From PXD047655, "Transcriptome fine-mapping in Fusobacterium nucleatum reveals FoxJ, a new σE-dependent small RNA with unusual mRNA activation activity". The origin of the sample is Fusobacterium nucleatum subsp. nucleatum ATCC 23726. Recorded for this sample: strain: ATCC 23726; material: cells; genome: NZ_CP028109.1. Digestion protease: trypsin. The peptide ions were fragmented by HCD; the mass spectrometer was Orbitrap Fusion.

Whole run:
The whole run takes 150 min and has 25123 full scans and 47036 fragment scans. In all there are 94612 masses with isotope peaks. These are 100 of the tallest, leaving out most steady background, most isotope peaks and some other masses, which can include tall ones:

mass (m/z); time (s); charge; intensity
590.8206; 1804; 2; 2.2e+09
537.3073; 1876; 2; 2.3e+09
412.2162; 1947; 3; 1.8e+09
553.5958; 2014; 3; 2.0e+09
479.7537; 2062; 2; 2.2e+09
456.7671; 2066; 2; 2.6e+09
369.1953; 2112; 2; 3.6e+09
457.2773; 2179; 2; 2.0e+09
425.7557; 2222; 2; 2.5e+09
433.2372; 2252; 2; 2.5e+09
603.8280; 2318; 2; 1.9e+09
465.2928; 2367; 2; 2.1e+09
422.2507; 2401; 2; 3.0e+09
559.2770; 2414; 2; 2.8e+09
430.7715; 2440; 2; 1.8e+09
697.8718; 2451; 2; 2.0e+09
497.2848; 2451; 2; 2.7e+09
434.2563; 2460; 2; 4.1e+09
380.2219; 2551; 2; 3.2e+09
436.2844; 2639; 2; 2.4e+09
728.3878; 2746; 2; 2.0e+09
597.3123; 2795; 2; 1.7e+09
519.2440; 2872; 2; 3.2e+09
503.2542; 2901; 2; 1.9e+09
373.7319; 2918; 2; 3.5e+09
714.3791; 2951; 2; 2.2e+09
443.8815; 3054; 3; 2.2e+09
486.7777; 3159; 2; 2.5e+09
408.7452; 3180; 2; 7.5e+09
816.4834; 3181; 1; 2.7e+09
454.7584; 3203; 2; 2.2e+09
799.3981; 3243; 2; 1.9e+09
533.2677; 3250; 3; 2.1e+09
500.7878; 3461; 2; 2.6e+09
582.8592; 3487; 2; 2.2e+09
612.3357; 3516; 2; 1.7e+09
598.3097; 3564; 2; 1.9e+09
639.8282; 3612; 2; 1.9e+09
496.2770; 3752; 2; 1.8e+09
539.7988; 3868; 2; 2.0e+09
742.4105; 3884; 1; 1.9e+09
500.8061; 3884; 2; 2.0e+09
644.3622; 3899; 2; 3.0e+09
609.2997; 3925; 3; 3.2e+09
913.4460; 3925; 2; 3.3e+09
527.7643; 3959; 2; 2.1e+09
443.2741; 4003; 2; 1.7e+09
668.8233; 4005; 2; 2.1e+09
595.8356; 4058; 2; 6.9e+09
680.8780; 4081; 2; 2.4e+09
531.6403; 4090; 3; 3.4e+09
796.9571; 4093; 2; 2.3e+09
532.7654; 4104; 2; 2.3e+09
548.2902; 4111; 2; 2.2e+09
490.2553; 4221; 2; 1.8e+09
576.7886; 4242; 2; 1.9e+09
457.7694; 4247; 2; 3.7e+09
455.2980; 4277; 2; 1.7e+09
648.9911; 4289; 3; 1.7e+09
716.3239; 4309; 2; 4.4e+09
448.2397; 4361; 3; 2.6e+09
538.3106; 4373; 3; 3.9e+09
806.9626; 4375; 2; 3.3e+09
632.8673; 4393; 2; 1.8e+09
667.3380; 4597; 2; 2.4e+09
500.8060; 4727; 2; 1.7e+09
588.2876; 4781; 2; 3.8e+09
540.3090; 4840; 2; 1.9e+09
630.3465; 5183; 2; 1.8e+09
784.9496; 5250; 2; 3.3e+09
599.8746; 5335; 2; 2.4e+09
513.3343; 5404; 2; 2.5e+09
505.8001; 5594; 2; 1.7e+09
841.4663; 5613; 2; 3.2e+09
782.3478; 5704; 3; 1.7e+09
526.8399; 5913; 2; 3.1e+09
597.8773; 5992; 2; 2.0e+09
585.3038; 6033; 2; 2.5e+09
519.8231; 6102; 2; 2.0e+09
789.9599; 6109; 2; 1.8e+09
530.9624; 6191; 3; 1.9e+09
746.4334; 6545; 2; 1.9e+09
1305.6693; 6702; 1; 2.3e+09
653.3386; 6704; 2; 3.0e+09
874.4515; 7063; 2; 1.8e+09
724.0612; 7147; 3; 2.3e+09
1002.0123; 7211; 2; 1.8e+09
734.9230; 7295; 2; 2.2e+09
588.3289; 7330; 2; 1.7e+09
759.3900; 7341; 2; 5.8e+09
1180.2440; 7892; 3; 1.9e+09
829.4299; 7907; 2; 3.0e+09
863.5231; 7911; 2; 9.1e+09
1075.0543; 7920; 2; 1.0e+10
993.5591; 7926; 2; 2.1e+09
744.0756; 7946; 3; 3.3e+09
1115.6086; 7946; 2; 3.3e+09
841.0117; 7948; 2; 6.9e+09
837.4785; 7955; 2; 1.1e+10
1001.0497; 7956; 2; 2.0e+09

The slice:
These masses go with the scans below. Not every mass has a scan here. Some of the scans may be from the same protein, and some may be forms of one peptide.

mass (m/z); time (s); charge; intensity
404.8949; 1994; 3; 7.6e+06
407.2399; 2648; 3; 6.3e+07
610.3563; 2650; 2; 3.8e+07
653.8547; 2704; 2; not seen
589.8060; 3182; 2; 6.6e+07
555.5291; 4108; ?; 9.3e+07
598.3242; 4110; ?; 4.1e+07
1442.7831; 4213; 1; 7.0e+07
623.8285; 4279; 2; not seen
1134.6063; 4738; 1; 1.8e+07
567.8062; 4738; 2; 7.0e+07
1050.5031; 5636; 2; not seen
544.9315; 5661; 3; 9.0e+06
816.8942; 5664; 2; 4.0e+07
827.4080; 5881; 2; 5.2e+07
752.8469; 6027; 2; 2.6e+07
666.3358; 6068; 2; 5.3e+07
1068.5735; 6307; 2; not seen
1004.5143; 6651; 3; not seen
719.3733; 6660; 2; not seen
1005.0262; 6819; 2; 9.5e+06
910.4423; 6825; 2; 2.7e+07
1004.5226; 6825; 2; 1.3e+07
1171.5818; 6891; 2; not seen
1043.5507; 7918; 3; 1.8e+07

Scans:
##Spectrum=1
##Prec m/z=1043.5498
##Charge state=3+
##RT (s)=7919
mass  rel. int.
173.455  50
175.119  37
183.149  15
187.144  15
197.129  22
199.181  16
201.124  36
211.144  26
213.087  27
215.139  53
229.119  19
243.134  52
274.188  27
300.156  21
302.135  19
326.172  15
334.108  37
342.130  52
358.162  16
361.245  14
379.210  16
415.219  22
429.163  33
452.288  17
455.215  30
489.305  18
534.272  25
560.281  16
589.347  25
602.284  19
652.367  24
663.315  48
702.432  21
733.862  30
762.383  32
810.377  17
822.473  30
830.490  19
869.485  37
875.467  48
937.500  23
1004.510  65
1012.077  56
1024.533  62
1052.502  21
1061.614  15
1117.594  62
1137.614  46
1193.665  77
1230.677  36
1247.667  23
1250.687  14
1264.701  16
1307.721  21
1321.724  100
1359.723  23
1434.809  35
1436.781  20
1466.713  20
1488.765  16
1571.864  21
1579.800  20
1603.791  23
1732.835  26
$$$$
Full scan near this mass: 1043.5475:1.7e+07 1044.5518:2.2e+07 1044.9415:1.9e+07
Leading candidate: ITEALEIQHTTNDLIEGILSN[Deamidated]GLYQTIK
Confidence: 99%
Protein: N-acetylneuraminate lyase (nanA, D5RBC9)
Identified fragments: 1024.533 (y9); 215.139 (b2); 1137.614 (y10); 822.473 (y7); 733.862 (b13^2); 652.367 (y5); 937.500 (y8); 415.219 (b4); 197.129 (b2-H2O); 300.156 (internal-IEG); 1307.721 (y12); 1466.713 (b13); 1579.800 (b14); 302.135 (internal-TEA); 489.305 (y4); 379.210 (internal-IQH); 326.172 (b3-H2O); 187.144 (a2); 361.245 (y3)

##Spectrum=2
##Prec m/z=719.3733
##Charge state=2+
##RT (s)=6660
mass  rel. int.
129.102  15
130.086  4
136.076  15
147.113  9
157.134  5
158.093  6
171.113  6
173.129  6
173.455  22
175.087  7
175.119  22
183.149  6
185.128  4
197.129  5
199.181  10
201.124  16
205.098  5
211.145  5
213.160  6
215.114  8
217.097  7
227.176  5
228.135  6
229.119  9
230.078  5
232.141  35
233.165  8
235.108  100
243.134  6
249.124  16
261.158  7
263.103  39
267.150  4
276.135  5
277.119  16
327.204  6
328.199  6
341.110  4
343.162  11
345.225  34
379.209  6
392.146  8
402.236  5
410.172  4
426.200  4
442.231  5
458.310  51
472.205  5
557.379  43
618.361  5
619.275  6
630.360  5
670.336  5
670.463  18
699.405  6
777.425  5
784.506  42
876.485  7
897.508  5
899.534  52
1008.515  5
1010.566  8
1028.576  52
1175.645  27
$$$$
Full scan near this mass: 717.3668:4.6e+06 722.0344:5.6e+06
Leading candidate: DFFEDNLVIIGR
Confidence: 99%
Protein: Molybdate ABC transporter substrate-binding protein (HMPREF0397_0574, D5RBI9)
Identified fragments: 235.108 (a2); 899.534 (y8); 1028.576 (y9); 458.310 (y4); 557.379 (y5); 784.506 (y7); 263.103 (b2); 232.141 (y2); 345.225 (y3); 1175.645 (y10); 175.119 (y1); 670.463 (y6); 249.124 (internal-FE-CO); 277.119 (internal-FE); 343.162 (internal-DNL); 199.181 (internal-II-CO); 1010.566 (y9-H2O); 215.114 (y2-NH3); 392.146 (internal-FED); 228.135 (internal-NL); 327.204 (internal-NLV); 171.113 (internal-IG); 328.199 (y3-NH3); 158.093 (y1-NH3); 213.160 (internal-LV); 230.078 (internal-DN); 227.176 (internal-II); 472.205 (internal-EDNL); 442.231 (internal-DNLV); 410.172 (b3)

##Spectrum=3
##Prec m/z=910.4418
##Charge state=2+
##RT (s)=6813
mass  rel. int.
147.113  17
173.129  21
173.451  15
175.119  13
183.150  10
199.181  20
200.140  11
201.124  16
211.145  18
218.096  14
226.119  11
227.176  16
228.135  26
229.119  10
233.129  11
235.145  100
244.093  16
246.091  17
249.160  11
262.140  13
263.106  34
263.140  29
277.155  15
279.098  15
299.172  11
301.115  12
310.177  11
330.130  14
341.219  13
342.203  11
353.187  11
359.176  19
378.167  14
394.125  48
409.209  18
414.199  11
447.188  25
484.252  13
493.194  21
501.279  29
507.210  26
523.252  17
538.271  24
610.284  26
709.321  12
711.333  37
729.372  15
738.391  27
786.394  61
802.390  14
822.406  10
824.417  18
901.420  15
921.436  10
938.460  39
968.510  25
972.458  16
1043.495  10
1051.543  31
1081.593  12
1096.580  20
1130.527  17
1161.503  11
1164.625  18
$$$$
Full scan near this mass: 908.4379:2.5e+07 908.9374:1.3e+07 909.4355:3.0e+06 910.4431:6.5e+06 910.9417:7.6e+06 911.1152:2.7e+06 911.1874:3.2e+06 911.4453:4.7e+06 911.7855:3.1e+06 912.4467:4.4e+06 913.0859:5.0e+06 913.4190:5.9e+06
Leading candidate: YVDDYLINLTSNFDK
Confidence: 99%
Protein: Universal bacterial protein YeaZ (yeaZ, D5REG8)
Identified fragments: 235.145 (a2); 394.125 (internal-DDY); 938.460 (y8); 711.333 (y6); 1051.543 (y9); 263.140 (b2); 610.284 (y5); 507.210 (internal-DDYL); 493.194 (b4); 409.209 (y3); 824.417 (y7); 1164.625 (y10); 523.252 (y4); 147.113 (y1); 330.130 (internal-VDD); 378.167 (b3); 341.219 (internal-LIN); 262.140 (y2); 921.436 (y8-NH3)

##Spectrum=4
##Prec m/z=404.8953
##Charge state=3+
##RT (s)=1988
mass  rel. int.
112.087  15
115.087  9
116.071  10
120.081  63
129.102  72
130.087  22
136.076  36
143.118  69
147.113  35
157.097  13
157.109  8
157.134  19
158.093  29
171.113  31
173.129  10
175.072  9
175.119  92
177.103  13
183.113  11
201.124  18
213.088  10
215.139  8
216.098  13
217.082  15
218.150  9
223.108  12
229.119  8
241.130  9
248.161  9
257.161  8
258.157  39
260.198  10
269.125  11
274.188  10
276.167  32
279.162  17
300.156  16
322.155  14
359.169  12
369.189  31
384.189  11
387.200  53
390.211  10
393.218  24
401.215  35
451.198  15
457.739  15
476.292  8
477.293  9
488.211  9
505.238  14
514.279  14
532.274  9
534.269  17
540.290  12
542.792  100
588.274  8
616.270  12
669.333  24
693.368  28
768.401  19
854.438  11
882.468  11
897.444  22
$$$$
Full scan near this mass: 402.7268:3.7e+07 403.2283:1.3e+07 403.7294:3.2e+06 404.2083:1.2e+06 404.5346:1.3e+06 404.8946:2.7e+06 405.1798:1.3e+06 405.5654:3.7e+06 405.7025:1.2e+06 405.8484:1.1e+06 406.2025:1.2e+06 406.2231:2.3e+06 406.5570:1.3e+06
Leading candidate: KGIEVERPER
Confidence: 99%
Protein: tRNA pseudouridine synthase B (truB, D5RAP2)
Identified fragments: 542.792 (y9^2); 175.119 (y1); 401.215 (y3); 158.093 (y1-NH3); 669.333 (y5-NH3); 393.218 (y6^2); 897.444 (y7-NH3); 768.401 (y6-NH3); 279.162 (y4^2); 300.156 (internal-GIE); 457.739 (y7^2); 112.087 (imm(R-NH3)); 514.279 (y8^2); 540.290 (y4-NH3); 384.189 (y3-NH3); 157.109 (y1-H2O)
Likely interfering peptide: DSREQFEM[Oxidation]R/3 at m/z 405.18, with 322.155 (y2); 359.169 (b3); 451.198 (y3); 488.211 (b4); 616.270 (b5)

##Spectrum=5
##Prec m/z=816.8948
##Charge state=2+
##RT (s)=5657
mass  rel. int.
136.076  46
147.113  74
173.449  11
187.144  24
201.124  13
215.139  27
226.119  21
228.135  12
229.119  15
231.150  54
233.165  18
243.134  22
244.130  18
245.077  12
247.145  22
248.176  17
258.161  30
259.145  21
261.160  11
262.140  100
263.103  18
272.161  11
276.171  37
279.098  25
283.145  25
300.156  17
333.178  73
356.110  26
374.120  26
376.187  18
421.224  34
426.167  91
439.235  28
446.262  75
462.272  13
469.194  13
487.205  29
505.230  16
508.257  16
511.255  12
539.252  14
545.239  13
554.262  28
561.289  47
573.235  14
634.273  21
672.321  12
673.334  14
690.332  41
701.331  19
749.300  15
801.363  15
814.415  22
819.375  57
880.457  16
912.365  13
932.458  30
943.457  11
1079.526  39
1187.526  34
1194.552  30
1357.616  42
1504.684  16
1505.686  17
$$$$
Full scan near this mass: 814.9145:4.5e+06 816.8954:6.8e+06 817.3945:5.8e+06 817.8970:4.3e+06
Leading candidate: KFYDFIEEDLADK
Confidence: 99%
Protein: Molybdate ABC transporter substrate-binding protein (HMPREF0397_0574, D5RBI9)
Identified fragments: 262.140 (y2); 426.167 (internal-FYD); 446.262 (y4); 147.113 (y1); 333.178 (y3); 819.375 (y7); 561.289 (y5); 136.076 (imm(Y)); 1357.616 (y11); 690.332 (y6); 1079.526 (y9); 276.171 (b2); 1187.526 (b9); 421.224 (b3-H2O); 258.161 (b2-H2O); 932.458 (y8); 1194.552 (y10); 487.205 (internal-IEED); 439.235 (b3); 554.262 (b4); 215.139 (internal-IE-CO); 356.110 (internal-EED-H2O); 374.120 (internal-EED); 279.098 (internal-YD); 814.415 (b6); 243.134 (internal-IE); 259.145 (b2-NH3); 701.331 (b5); 376.187 (internal-DFI); 263.103 (internal-DF); 233.165 (internal-FI-CO); 244.130 (y2-H2O); 300.156 (internal-DLA); 1505.686 (y12 13C); 248.176 (a2); 505.230 (internal-DFIE); 1504.684 (y12); 229.119 (internal-DL); 801.363 (y7-H2O); 673.334 (a5); 573.235 (internal-FYDF); 539.252 (internal-YDFI); 201.124 (internal-DL-CO); 672.321 (y6-H2O); 245.077 (internal-ED); 943.457 (b7); 261.160 (internal-FI)

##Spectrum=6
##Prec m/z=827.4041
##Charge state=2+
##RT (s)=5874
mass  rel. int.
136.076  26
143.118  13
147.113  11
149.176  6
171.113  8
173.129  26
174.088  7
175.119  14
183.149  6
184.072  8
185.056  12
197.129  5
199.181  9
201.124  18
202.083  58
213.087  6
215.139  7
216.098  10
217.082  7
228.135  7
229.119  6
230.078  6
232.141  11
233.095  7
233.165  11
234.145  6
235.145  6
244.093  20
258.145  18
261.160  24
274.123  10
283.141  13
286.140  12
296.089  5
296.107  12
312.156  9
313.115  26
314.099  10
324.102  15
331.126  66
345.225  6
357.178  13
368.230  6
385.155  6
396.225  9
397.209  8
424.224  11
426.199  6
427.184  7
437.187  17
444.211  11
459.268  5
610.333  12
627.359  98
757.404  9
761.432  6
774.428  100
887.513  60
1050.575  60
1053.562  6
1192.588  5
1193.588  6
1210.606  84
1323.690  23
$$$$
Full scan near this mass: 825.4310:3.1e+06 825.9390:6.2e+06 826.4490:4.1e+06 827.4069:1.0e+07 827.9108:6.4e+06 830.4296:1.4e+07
Leading candidate: NSEIC[Carbamidomethyl]YIFPANIGR
Confidence: 99%
Protein: Molybdate ABC transporter substrate-binding protein (HMPREF0397_0574, D5RBI9)
Identified fragments: 774.428 (y7); 627.359 (y6); 1210.606 (y10); 331.126 (b3); 1050.575 (y9); 887.513 (y8); 202.083 (b2); 136.076 (imm(Y)); 313.115 (b3-H2O); 261.160 (internal-IF); 1323.690 (y11); 437.187 (internal-IC[Carbamidomethyl]Y); 324.102 (internal-C[Carbamidomethyl]Y); 175.119 (y1); 283.141 (internal-PAN); 143.118 (internal-IG-CO); 610.333 (y6-NH3); 185.056 (b2-NH3); 296.107 (internal-C[Carbamidomethyl]Y-CO); 233.165 (internal-IF-CO); 232.141 (y2); 444.211 (b4); 424.224 (internal-YIF); 314.099 (b3-NH3); 274.123 (internal-IC[Carbamidomethyl]); 396.225 (internal-PANI); 757.404 (y7-NH3); 171.113 (internal-IG); 184.072 (b2-H2O); 228.135 (internal-NI); 217.082 (internal-SE); 174.088 (a2); 427.184 (b4-NH3); 1193.588 (y10-NH3); 345.225 (y3); 426.199 (b4-H2O); 459.268 (y4)

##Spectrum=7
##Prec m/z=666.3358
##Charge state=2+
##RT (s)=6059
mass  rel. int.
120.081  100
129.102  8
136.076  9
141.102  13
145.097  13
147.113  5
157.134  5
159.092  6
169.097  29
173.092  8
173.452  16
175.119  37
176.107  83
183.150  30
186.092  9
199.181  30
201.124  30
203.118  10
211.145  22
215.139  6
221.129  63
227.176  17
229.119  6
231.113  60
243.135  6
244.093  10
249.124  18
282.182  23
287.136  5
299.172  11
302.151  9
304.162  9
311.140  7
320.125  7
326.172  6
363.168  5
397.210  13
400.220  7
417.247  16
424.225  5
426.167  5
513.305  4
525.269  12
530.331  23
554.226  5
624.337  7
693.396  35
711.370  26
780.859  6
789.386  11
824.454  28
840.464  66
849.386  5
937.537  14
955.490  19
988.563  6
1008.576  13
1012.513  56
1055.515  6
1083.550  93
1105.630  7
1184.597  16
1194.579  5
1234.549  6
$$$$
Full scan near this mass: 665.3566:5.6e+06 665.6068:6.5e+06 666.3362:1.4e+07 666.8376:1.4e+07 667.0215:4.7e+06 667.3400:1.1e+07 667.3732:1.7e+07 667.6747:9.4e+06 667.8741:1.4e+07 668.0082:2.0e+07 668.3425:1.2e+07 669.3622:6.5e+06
Leading candidate: FTAGDFYLLER
Confidence: 99%
Protein: N-acetylneuraminate lyase (nanA, D5RBC9)
Identified fragments: 120.081 (imm(F)); 1083.550 (y9); 840.464 (y6); 221.129 (a2); 231.113 (b2-H2O); 1012.513 (y8); 175.119 (y1); 693.396 (y5); 199.181 (internal-LL-CO); 530.331 (y4); 955.490 (y7); 249.124 (b2); 227.176 (internal-LL); 1184.597 (y10); 417.247 (y3); 145.097 (internal-TA-CO); 244.093 (internal-AGD); 136.076 (imm(Y)); 304.162 (y2); 302.151 (b3-H2O); 173.092 (internal-TA); 311.140 (internal-FY); 400.220 (y3-NH3); 320.125 (internal-GDF); 243.135 (internal-LE); 215.139 (internal-LE-CO); 287.136 (y2-NH3); 424.225 (internal-FYL); 426.167 (internal-DFY); 513.305 (y4-NH3)

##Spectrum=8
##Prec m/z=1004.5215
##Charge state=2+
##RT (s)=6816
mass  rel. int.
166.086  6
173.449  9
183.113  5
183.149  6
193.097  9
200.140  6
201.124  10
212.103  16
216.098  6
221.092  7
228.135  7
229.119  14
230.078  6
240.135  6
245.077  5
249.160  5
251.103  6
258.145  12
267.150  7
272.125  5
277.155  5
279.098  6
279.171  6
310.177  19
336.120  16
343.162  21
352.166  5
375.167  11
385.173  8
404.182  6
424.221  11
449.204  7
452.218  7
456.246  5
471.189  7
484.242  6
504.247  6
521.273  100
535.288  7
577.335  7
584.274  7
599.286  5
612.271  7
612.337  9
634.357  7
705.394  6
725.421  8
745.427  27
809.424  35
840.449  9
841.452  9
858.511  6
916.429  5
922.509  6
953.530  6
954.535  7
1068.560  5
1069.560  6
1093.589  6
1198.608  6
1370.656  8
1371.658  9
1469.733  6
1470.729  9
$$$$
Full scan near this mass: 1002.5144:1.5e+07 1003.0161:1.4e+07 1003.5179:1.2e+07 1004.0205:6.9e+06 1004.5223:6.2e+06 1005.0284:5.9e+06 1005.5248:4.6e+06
Leading candidate: IDNLSQMLTSSIAIPNYK
Confidence: 99%
Protein: Molybdate ABC transporter substrate-binding protein (HMPREF0397_0574, D5RBI9)
Identified fragments: 521.273 (y4); 343.162 (b3); 310.177 (y2); 229.119 (b2); 375.167 (internal-PNY); 424.221 (y3); 201.124 (a2); 634.357 (y5); 705.394 (y6); 504.247 (y4-NH3); 1093.589 (y10); 456.246 (b4)

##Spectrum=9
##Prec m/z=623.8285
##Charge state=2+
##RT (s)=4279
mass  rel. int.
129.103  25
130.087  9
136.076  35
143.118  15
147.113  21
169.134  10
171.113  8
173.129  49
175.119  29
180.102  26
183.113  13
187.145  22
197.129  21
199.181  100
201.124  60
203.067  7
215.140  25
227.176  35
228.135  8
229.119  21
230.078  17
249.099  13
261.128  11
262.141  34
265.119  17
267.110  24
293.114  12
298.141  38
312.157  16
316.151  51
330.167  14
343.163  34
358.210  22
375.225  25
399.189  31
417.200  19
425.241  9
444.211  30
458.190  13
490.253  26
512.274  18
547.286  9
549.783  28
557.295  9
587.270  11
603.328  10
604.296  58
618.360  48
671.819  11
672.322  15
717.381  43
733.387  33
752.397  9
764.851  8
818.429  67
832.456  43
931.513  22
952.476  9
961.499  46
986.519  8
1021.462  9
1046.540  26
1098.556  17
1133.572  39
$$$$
Leading candidate: ISDLTINDIDK
Confidence: 99%
Protein: Universal bacterial protein YeaZ (yeaZ, D5REG8)
Identified fragments: 818.429 (y7); 201.124 (b2); 604.296 (y5); 316.151 (b3); 173.129 (a2); 717.381 (y6); 1133.572 (y10); 298.141 (b3-H2O); 262.141 (y2); 343.163 (internal-IND); 444.211 (internal-TIND); 490.253 (y4); 1046.540 (y9); 375.225 (y3); 129.103 (y1-H2O); 931.513 (y8); 147.113 (y1); 417.200 (internal-SDLT); 512.274 (b5-H2O); 312.157 (internal-DLT-H2O); 330.167 (internal-DLT); 183.113 (b2-H2O); 458.190 (internal-NDID); 587.270 (y5-NH3); 130.087 (y1-NH3)

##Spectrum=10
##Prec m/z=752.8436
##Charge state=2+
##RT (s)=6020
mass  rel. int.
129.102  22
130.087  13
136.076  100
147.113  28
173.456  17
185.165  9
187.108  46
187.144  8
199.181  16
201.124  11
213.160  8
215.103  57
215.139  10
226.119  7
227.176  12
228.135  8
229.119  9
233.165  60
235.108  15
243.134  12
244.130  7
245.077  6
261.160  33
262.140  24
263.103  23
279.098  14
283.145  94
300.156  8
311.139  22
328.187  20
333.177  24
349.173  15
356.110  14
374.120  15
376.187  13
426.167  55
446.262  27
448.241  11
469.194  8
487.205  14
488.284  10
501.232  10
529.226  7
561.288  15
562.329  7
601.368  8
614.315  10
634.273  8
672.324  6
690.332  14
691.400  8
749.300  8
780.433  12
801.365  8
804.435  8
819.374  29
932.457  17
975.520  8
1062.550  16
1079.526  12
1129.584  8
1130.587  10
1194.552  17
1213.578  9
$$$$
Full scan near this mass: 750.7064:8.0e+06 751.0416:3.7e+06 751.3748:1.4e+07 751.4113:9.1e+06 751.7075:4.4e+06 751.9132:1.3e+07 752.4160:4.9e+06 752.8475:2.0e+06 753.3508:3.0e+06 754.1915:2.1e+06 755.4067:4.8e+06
Relative to scan 5, this peptide measures about 128.10 Da lighter. The peaks in common include that scan's y3, y4, y5, y6, y7, y8, y9 and y10. Moved by the same mass: that scan's b3 to 311.139 (b2 here), b4 to 426.167 (b3 here).
Leading candidate: FYDFIEEDLADK
Confidence: 99%
Protein: Molybdate ABC transporter substrate-binding protein (HMPREF0397_0574, D5RBI9)
Identified fragments: 136.076 (imm(Y)); 283.145 (a2); 233.165 (internal-FI-CO); 426.167 (b3); 261.160 (internal-FI); 819.374 (y7); 147.113 (y1); 446.262 (y4); 262.140 (y2); 333.177 (y3); 263.103 (internal-DF); 311.139 (b2); 129.102 (y1-H2O); 932.457 (y8); 1194.552 (y10); 374.120 (internal-EED); 561.288 (y5); 235.108 (internal-DF-CO); 690.332 (y6); 356.110 (internal-EED-H2O); 487.205 (internal-IEED); 279.098 (internal-YD); 130.087 (y1-NH3); 376.187 (internal-DFI); 243.134 (internal-IE); 1079.526 (y9); 201.124 (internal-DL-CO); 215.139 (internal-IE-CO); 229.119 (internal-DL); 300.156 (internal-DLA); 801.365 (y7-H2O); 244.130 (y2-H2O); 245.077 (internal-ED); 672.324 (y6-H2O)

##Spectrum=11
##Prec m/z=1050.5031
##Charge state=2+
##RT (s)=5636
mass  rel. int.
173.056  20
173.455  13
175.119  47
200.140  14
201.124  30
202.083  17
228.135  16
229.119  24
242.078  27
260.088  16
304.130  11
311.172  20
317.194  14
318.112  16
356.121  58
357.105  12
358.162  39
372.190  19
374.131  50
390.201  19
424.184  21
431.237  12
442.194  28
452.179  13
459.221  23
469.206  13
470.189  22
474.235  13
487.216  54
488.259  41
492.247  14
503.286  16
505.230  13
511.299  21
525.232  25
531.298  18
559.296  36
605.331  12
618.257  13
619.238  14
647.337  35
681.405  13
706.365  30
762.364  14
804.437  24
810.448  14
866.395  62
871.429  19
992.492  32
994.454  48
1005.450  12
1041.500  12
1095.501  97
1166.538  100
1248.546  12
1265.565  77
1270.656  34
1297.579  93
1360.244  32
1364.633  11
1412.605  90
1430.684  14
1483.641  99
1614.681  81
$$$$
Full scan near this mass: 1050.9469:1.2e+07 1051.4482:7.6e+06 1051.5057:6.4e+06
Leading candidate: GIYSALMVPYNEDGSINEK
Confidence: 90%
Protein: N-acetylneuraminate lyase (nanA, D5RBC9)
Identified fragments: 1265.565 (y11); 647.337 (y6); 390.201 (y3); 372.190 (y3-H2O); 503.286 (y4); 492.247 (b5); 762.364 (y7); 474.235 (b5-H2O); 605.331 (b6); 1041.500 (precursor-H2O^2); 1005.450 (y9); 1248.546 (y11-NH3); 1364.633 (y12)
Likely interfering peptide: DGSNIMADMATQC[Carbamidomethyl]FAGNAAR/2 at m/z 1050.95, with 173.056 (b2); 175.119 (y1); 260.088 (b3); 317.194 (y3); 374.131 (b4); 431.237 (y4); 487.216 (b5); 488.259 (y5); 559.296 (y6); 618.257 (b6); 706.365 (y7); 866.395 (y8); 994.454 (y9); 1095.501 (y10); 1166.538 (y11); 1297.579 (y12); 1412.605 (y13); 1483.641 (y14); 1614.681 (y15)

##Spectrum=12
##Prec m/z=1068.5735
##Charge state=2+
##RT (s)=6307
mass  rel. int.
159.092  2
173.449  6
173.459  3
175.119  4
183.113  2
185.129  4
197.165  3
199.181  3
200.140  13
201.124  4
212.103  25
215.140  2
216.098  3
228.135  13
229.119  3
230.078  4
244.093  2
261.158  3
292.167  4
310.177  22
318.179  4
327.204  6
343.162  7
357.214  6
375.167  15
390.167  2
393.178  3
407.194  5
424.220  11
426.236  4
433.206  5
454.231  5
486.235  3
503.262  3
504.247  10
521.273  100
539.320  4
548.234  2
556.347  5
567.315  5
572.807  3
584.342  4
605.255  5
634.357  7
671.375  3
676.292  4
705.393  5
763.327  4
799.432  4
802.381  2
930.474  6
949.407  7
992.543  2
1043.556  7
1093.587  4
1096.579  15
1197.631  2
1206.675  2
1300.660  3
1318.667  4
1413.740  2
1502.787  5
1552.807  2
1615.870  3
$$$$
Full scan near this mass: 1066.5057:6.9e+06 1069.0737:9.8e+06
Compared with scan 8, the neutral mass is about 128.10 Da heavier. Shared peaks include that scan's y2, y3, y4, y5, y6 and y10. Moved by the same mass: that scan's b2 to 357.214 (b3 here), b4 to 584.342 (b5 here).
Leading candidate: KIDNLSQMLTSSIAIPNYK
Confidence: 99%
Protein: Molybdate ABC transporter substrate-binding protein (HMPREF0397_0574, D5RBI9)
Identified fragments: 521.273 (y4); 212.103 (internal-PN); 310.177 (y2); 375.167 (internal-PNY); 228.135 (internal-NL); 200.140 (internal-NL-CO); 424.220 (y3); 504.247 (y4-NH3); 634.357 (y5); 1043.556 (b9); 343.162 (internal-IDN); 930.474 (b8); 357.214 (b3); 567.315 (b5-NH3); 1502.787 (b14); 556.347 (a5); 705.393 (y6); 407.194 (y3-NH3); 454.231 (b4-NH3); 584.342 (b5); 292.167 (y2-H2O); 799.432 (b7); 185.129 (internal-IA); 230.078 (internal-DN); 1318.667 (b12); 1093.587 (y10); 201.124 (internal-LS); 1300.660 (b12-H2O); 503.262 (y4-H2O); 1615.870 (b15); 229.119 (internal-ID); 572.807 (b10^2); 671.375 (b6); 216.098 (internal-SQ); 992.543 (y9); 183.113 (internal-LS-H2O); 1413.740 (b13-H2O); 215.140 (internal-LT); 1206.675 (y11); 1552.807 (y14)

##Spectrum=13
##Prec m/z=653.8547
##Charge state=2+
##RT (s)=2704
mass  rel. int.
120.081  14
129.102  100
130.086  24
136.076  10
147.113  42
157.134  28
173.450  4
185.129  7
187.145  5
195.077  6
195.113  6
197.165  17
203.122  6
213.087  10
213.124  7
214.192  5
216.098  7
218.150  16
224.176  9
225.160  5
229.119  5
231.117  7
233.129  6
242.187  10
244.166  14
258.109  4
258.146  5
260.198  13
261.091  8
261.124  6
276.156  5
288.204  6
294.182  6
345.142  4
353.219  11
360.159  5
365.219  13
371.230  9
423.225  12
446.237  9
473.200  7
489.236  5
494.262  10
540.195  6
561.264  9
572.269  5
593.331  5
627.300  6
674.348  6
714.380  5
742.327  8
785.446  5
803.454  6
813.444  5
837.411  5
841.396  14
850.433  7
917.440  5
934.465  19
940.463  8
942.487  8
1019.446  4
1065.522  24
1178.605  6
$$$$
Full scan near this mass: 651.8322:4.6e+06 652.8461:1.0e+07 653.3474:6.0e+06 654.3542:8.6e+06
Leading candidate: KISQEQVEFAK
Confidence: 99%
Protein: N-acetylneuraminate lyase (nanA, D5RBC9)
Identified fragments: 129.102 (y1-H2O); 147.113 (y1); 1065.522 (y9); 130.086 (y1-NH3); 218.150 (y2); 120.081 (imm(F)); 365.219 (y3); 494.262 (y4); 242.187 (b2); 224.176 (b2-H2O); 942.487 (b8); 473.200 (internal-SQEQ); 850.433 (y7); 1178.605 (y10); 593.331 (y5); 214.192 (a2); 225.160 (b2-NH3); 714.380 (b6); 813.444 (b7); 345.142 (internal-SQE)
Likely interfering peptide: KLEPYLDNNAK/2 at m/z 652.85, with 371.230 (b3); 446.237 (y4); 561.264 (y5); 674.348 (y6); 837.411 (y7); 934.465 (y8)

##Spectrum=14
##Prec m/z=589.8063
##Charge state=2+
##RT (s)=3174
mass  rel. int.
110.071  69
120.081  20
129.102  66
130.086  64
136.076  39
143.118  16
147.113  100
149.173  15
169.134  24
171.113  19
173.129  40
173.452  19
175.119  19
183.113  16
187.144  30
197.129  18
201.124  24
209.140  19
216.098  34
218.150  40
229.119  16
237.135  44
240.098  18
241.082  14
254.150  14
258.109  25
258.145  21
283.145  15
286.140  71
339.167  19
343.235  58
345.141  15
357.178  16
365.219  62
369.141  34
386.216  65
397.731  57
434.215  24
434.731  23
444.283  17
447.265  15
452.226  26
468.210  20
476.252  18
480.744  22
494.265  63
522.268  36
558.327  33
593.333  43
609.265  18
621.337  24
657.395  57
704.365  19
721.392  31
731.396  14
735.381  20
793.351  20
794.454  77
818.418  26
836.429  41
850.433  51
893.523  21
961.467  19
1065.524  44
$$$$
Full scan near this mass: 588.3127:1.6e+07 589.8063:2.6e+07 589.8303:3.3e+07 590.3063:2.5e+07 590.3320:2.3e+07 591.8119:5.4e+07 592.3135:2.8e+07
Compared with scan 13, the neutral mass is about 128.10 Da lighter. The peaks in common include that scan's y1, y2, y3, y4, y5, y7 and y9.
Leading candidate: ISQEQVEFAK
Confidence: 99%
Protein: N-acetylneuraminate lyase (nanA, D5RBC9)
Identified fragments: 147.113 (y1); 129.102 (y1-H2O); 130.086 (y1-NH3); 494.265 (y4); 365.219 (y3); 850.433 (y7); 1065.524 (y9); 593.333 (y5); 173.129 (a2); 218.150 (y2); 721.392 (y6); 201.124 (b2); 480.744 (y8-H2O^2); 120.081 (imm(F)); 704.365 (y6-NH3); 961.467 (b8); 339.167 (internal-EQV-H2O); 476.252 (y4-H2O); 183.113 (b2-H2O); 357.178 (internal-EQV); 345.141 (internal-SQE)
Likely interfering peptide: DGLVHVNTPVK/2 at m/z 589.83, with 286.140 (b3); 343.235 (y3); 444.283 (y4); 522.268 (b5); 558.327 (y5); 621.337 (b6); 657.395 (y6); 735.381 (b7); 794.454 (y7); 836.429 (b8); 893.523 (y8)

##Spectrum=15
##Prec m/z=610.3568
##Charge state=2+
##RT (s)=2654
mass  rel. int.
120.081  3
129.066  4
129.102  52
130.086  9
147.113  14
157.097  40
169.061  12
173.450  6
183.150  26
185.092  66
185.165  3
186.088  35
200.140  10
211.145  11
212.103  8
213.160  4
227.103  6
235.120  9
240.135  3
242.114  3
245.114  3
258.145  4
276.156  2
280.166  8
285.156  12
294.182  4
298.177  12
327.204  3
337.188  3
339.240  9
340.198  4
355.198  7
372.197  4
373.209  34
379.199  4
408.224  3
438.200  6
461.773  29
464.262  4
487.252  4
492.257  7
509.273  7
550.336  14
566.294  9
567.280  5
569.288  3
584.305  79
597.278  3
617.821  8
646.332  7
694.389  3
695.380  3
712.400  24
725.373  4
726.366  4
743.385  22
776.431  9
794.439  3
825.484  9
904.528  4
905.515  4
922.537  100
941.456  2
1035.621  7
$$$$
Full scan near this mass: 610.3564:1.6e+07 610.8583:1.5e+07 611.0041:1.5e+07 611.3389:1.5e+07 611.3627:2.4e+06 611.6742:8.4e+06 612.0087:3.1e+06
Leading candidate: SPIPIKPNPEK
Confidence: 99%
Protein: Molybdate ABC transporter substrate-binding protein (HMPREF0397_0574, D5RBI9)
Identified fragments: 922.537 (y8); 584.305 (y5); 185.092 (b2); 129.102 (y1-H2O); 157.097 (a2); 373.209 (y3); 461.773 (y8^2); 183.150 (internal-PI-CO); 712.400 (y6); 550.336 (internal-PIKPN); 147.113 (y1); 298.177 (b3); 211.145 (internal-PI); 825.484 (y7); 339.240 (internal-PIK); 566.294 (y5-H2O); 130.086 (y1-NH3); 280.166 (b3-H2O); 212.103 (internal-PN); 1035.621 (y9); 355.198 (y3-H2O); 227.103 (internal-PE); 438.200 (internal-PNPE); 567.280 (y5-NH3); 487.252 (y4); 905.515 (y8-NH3); 904.528 (y8-H2O); 340.198 (internal-KPN); 258.145 (y2-H2O); 695.380 (y6-NH3); 694.389 (y6-H2O); 276.156 (y2)
Likely interfering peptide: GQVLAKPGSIHPHTNFK/3 at m/z 611.00, with 186.088 (b2); 285.156 (b3); 294.182 (y2); 408.224 (y3); 509.273 (y4); 646.332 (y5); 743.385 (y6)

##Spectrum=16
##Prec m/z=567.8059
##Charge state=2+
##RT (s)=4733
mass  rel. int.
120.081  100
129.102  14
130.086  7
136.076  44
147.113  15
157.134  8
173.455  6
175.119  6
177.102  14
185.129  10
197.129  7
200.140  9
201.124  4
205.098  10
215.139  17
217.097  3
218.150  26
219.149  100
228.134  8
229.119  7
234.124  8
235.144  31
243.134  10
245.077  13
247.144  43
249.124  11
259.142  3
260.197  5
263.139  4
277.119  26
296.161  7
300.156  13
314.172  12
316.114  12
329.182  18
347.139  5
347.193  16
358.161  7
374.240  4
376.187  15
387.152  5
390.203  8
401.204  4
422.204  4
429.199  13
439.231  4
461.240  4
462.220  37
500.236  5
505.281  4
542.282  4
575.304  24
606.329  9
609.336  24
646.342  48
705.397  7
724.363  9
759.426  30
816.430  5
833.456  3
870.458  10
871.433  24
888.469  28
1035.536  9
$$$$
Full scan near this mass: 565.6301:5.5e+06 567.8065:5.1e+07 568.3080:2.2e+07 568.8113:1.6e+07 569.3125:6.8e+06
Leading candidate: VFEIAIDEAK
Confidence: 99%
Protein: N-acetylneuraminate lyase (nanA, D5RBC9)
Identified fragments: 120.081 (imm(F)); 219.149 (a2); 646.342 (y6); 247.144 (b2); 462.220 (y4); 759.426 (y7); 888.469 (y8); 218.150 (y2); 277.119 (internal-FE); 575.304 (y5); 329.182 (y3-H2O); 215.139 (internal-EI-CO); 347.193 (y3); 147.113 (y1); 376.187 (b3); 129.102 (y1-H2O); 429.199 (internal-AIDE); 245.077 (internal-DE); 300.156 (internal-AID); 316.114 (internal-DEA); 314.172 (internal-EIA); 249.124 (internal-FE-CO); 243.134 (internal-EI); 870.458 (y8-H2O); 185.129 (internal-IA); 200.140 (y2-H2O); 1035.536 (y9); 390.203 (internal-FEI); 157.134 (internal-IA-CO); 229.119 (internal-ID); 358.161 (internal-IDE); 130.086 (y1-NH3); 296.161 (internal-EIA-H2O); 461.240 (internal-FEIA); 201.124 (y2-NH3)

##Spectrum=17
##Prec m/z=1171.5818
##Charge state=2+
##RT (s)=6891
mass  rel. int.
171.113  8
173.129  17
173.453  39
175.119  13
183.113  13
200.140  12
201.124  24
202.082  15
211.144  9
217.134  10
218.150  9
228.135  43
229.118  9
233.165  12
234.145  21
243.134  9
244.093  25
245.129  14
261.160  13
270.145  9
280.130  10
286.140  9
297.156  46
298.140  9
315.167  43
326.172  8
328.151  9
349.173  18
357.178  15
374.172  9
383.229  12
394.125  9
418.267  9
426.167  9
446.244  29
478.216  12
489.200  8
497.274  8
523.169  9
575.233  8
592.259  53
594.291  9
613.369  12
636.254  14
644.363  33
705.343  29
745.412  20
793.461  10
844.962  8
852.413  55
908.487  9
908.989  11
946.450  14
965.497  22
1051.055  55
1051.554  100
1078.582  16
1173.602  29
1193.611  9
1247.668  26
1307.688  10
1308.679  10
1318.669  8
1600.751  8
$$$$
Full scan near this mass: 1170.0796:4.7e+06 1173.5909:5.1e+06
Leading candidate: LNSLNSIEDYDIIFINEDSK
Confidence: 90%
Protein: Molybdate ABC transporter substrate-binding protein (HMPREF0397_0574, D5RBI9)
Identified fragments: 852.413 (y7); 592.259 (y5); 297.156 (b3-H2O); 228.135 (b2); 315.167 (b3); 705.343 (y6); 965.497 (y8); 234.145 (y2); 349.173 (y3); 1078.582 (y9); 357.178 (internal-INE); 478.216 (y4); 200.140 (a2); 523.169 (internal-EDYD); 394.125 (internal-DYD); 298.140 (b3-NH3); 1193.611 (y10); 575.233 (y5-NH3); 1600.751 (y13)

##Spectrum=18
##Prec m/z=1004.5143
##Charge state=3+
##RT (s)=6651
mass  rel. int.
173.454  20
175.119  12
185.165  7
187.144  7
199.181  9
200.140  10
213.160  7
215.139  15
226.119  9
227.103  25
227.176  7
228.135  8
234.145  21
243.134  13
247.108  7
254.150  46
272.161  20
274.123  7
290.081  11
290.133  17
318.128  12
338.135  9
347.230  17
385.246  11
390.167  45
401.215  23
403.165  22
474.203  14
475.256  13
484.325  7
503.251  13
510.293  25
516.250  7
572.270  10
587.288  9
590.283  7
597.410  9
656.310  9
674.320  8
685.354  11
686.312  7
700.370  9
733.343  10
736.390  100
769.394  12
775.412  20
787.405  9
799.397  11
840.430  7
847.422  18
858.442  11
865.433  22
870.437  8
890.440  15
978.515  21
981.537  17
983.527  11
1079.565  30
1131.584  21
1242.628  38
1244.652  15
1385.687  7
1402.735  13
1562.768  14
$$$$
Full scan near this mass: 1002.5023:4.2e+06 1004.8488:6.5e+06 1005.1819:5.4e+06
Leading candidate: ASILC[Carbamidomethyl]ELAINKEEANIYTLEPEYISK
Confidence: 50%
Other possibilities: ASILC[Carbamidomethyl]ELALNKEEANIYTLEPEYISK (50%)
These differ only by I and L, which have the same mass.
Protein: Universal bacterial protein YeaZ (yeaZ, D5REG8)
Identified fragments for the first candidate: 736.390 (y6); 254.150 (b3-H2O); 390.167 (internal-PEY); 1242.628 (y10); 1079.565 (y9); 227.103 (internal-EP); 510.293 (y4); 865.433 (y7); 403.165 (internal-LC[Carbamidomethyl]E); 978.515 (y8); 234.145 (y2); 272.161 (b3); 847.422 (y7-H2O); 347.230 (y3); 215.139 (internal-TL); 474.203 (internal-C[Carbamidomethyl]ELA); 503.251 (internal-PEYI); 243.134 (internal-EL); 769.394 (b7-H2O); 290.081 (internal-C[Carbamidomethyl]E); 858.442 (b8); 385.246 (b4); 200.140 (internal-IN-CO); 199.181 (internal-IL-CO); 656.310 (b6-H2O); 787.405 (b7); 674.320 (b6); 228.135 (internal-IN); 187.144 (internal-TL-CO); 590.283 (internal-PEYIS); 227.176 (internal-IL); 516.250 (internal-ILC[Carbamidomethyl]E); 840.430 (b8-H2O); 274.123 (internal-LC[Carbamidomethyl])

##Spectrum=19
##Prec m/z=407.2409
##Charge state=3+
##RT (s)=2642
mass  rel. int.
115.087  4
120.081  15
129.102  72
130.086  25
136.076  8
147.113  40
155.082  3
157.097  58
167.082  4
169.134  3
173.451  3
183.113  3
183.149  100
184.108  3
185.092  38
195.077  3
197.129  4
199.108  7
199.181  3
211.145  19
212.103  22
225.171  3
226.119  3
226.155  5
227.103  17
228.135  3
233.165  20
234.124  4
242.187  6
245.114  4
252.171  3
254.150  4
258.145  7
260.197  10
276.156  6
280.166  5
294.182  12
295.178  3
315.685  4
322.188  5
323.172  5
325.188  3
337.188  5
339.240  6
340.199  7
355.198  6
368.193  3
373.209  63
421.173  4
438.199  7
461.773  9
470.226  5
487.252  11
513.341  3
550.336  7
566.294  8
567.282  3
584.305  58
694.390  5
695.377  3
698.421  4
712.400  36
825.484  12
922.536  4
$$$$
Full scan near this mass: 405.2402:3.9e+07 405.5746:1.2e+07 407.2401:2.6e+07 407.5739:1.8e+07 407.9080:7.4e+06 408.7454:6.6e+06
The same neutral mass as scan 15, at another charge and at about the same time. The peaks in common include that scan's y2, y3, y4, y5, y6, y7, y8 and y8^2.
Leading candidate: SPIPIKPNPEK
Confidence: 99%
Protein: Molybdate ABC transporter substrate-binding protein (HMPREF0397_0574, D5RBI9)
Identified fragments: 183.149 (internal-PI-CO); 129.102 (y1-H2O); 373.209 (y3); 584.305 (y5); 157.097 (a2); 147.113 (y1); 185.092 (b2); 712.400 (y6); 130.086 (y1-NH3); 212.103 (internal-PN); 211.145 (internal-PI); 227.103 (internal-PE); 825.484 (y7); 487.252 (y4); 461.773 (y8^2); 566.294 (y5-H2O); 258.145 (y2-H2O); 340.199 (internal-KPN); 438.199 (internal-PNPE); 550.336 (internal-PIKPN); 199.108 (internal-PE-CO); 355.198 (y3-H2O); 339.240 (internal-PIK); 276.156 (y2); 242.187 (internal-IK); 470.226 (y4-NH3); 226.155 (internal-KP); 694.390 (y6-H2O); 280.166 (b3-H2O); 922.536 (y8); 167.082 (b2-H2O); 695.377 (y6-NH3); 567.282 (y5-NH3); 184.108 (internal-PN-CO)

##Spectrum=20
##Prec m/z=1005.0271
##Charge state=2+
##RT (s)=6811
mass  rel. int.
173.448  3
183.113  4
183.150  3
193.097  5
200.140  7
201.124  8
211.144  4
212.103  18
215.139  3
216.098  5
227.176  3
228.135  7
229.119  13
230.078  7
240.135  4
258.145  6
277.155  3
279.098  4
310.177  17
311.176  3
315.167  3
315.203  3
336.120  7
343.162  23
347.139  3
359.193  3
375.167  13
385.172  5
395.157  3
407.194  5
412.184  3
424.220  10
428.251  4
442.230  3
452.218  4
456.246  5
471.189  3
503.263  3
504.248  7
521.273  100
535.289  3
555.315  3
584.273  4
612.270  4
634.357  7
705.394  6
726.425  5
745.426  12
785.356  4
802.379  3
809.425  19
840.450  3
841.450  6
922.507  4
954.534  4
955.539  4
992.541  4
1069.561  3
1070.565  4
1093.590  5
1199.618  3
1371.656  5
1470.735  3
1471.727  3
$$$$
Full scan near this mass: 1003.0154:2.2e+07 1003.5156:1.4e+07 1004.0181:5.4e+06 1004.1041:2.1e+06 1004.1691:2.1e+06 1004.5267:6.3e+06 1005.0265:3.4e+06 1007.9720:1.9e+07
Leading candidate: IDNLSQMLTSSIAIPNYK via the M+1 peak
Confidence: 99%
Protein: Molybdate ABC transporter substrate-binding protein (HMPREF0397_0574, D5RBI9)
Identified fragments: 521.273 (y4); 343.162 (b3); 212.103 (internal-PN); 310.177 (y2); 229.119 (b2); 375.167 (internal-PNY); 424.220 (y3); 201.124 (a2); 634.357 (y5); 504.248 (y4-NH3); 230.078 (internal-DN); 200.140 (internal-NL-CO); 228.135 (internal-NL); 705.394 (y6); 216.098 (internal-SQ); 407.194 (y3-NH3); 456.246 (b4); 1093.590 (y10); 428.251 (a4); 992.541 (y9); 785.356 (b7-NH3); 211.144 (internal-IP); 347.139 (internal-SQM); 315.167 (a3); 802.379 (b7); 215.139 (internal-LT); 503.263 (y4-H2O); 183.150 (internal-IP-CO); 359.193 (internal-SSIA)

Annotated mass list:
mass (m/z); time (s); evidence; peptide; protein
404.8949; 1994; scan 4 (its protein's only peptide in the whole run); KGIEVERPER; truB (rests on one peptide)
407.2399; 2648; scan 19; SPIPIKPNPEK; Molybdate ABC transporter substrate-binding protein (D5RBI9)
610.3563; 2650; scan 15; SPIPIKPNPEK; Molybdate ABC transporter substrate-binding protein (D5RBI9)
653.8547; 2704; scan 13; KISQEQVEFAK; nanA
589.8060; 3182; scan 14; ISQEQVEFAK; nanA
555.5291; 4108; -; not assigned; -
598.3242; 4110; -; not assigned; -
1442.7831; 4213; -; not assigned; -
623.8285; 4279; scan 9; ISDLTINDIDK; yeaZ
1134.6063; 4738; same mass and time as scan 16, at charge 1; VFEIAIDEAK; nanA
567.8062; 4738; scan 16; VFEIAIDEAK; nanA
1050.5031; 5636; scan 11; GIYSALMVPYNEDGSINEK; nanA
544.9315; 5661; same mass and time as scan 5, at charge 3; KFYDFIEEDLADK; Molybdate ABC transporter substrate-binding protein (D5RBI9)
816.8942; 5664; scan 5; KFYDFIEEDLADK; Molybdate ABC transporter substrate-binding protein (D5RBI9)
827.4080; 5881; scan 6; NSEIC[Carbamidomethyl]YIFPANIGR; Molybdate ABC transporter substrate-binding protein (D5RBI9)
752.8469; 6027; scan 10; FYDFIEEDLADK; Molybdate ABC transporter substrate-binding protein (D5RBI9)
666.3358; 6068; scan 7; FTAGDFYLLER; nanA
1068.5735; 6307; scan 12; KIDNLSQMLTSSIAIPNYK; Molybdate ABC transporter substrate-binding protein (D5RBI9)
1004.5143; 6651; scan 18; ASILC[Carbamidomethyl]ELAINKEEANIYTLEPEYISK (I or L uncertain); yeaZ
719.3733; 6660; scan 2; DFFEDNLVIIGR; Molybdate ABC transporter substrate-binding protein (D5RBI9)
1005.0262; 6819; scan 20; IDNLSQMLTSSIAIPNYK via the M+1 peak; Molybdate ABC transporter substrate-binding protein (D5RBI9)
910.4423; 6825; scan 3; YVDDYLINLTSNFDK; yeaZ
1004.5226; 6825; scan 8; IDNLSQMLTSSIAIPNYK; Molybdate ABC transporter substrate-binding protein (D5RBI9)
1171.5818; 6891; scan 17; LNSLNSIEDYDIIFINEDSK; Molybdate ABC transporter substrate-binding protein (D5RBI9)
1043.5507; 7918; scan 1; ITEALEIQHTTNDLIEGILSN[Deamidated]GLYQTIK; nanA

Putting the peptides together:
- Scans 1, 7, 11, 13, 14 and 16: 6 peptides of N-acetylneuraminate lyase (nanA, D5RBC9). These scans cover residues 3-21, 59-68, 162-172, 225-252 and 271-281 of its 290 residues.
- Scans 2, 5, 6, 8, 10, 12, 15, 17, 19 and 20: 8 peptides of Molybdate ABC transporter substrate-binding protein (HMPREF0397_0574, D5RBI9). These scans cover residues 61-80, 93-104, 106-124, 181-194 and 213-236 of its 243 residues.
- Scans 3, 9 and 18: 3 peptides of Universal bacterial protein YeaZ (yeaZ, D5REG8). These scans cover residues 50-60, 130-144 and 182-207 of its 214 residues.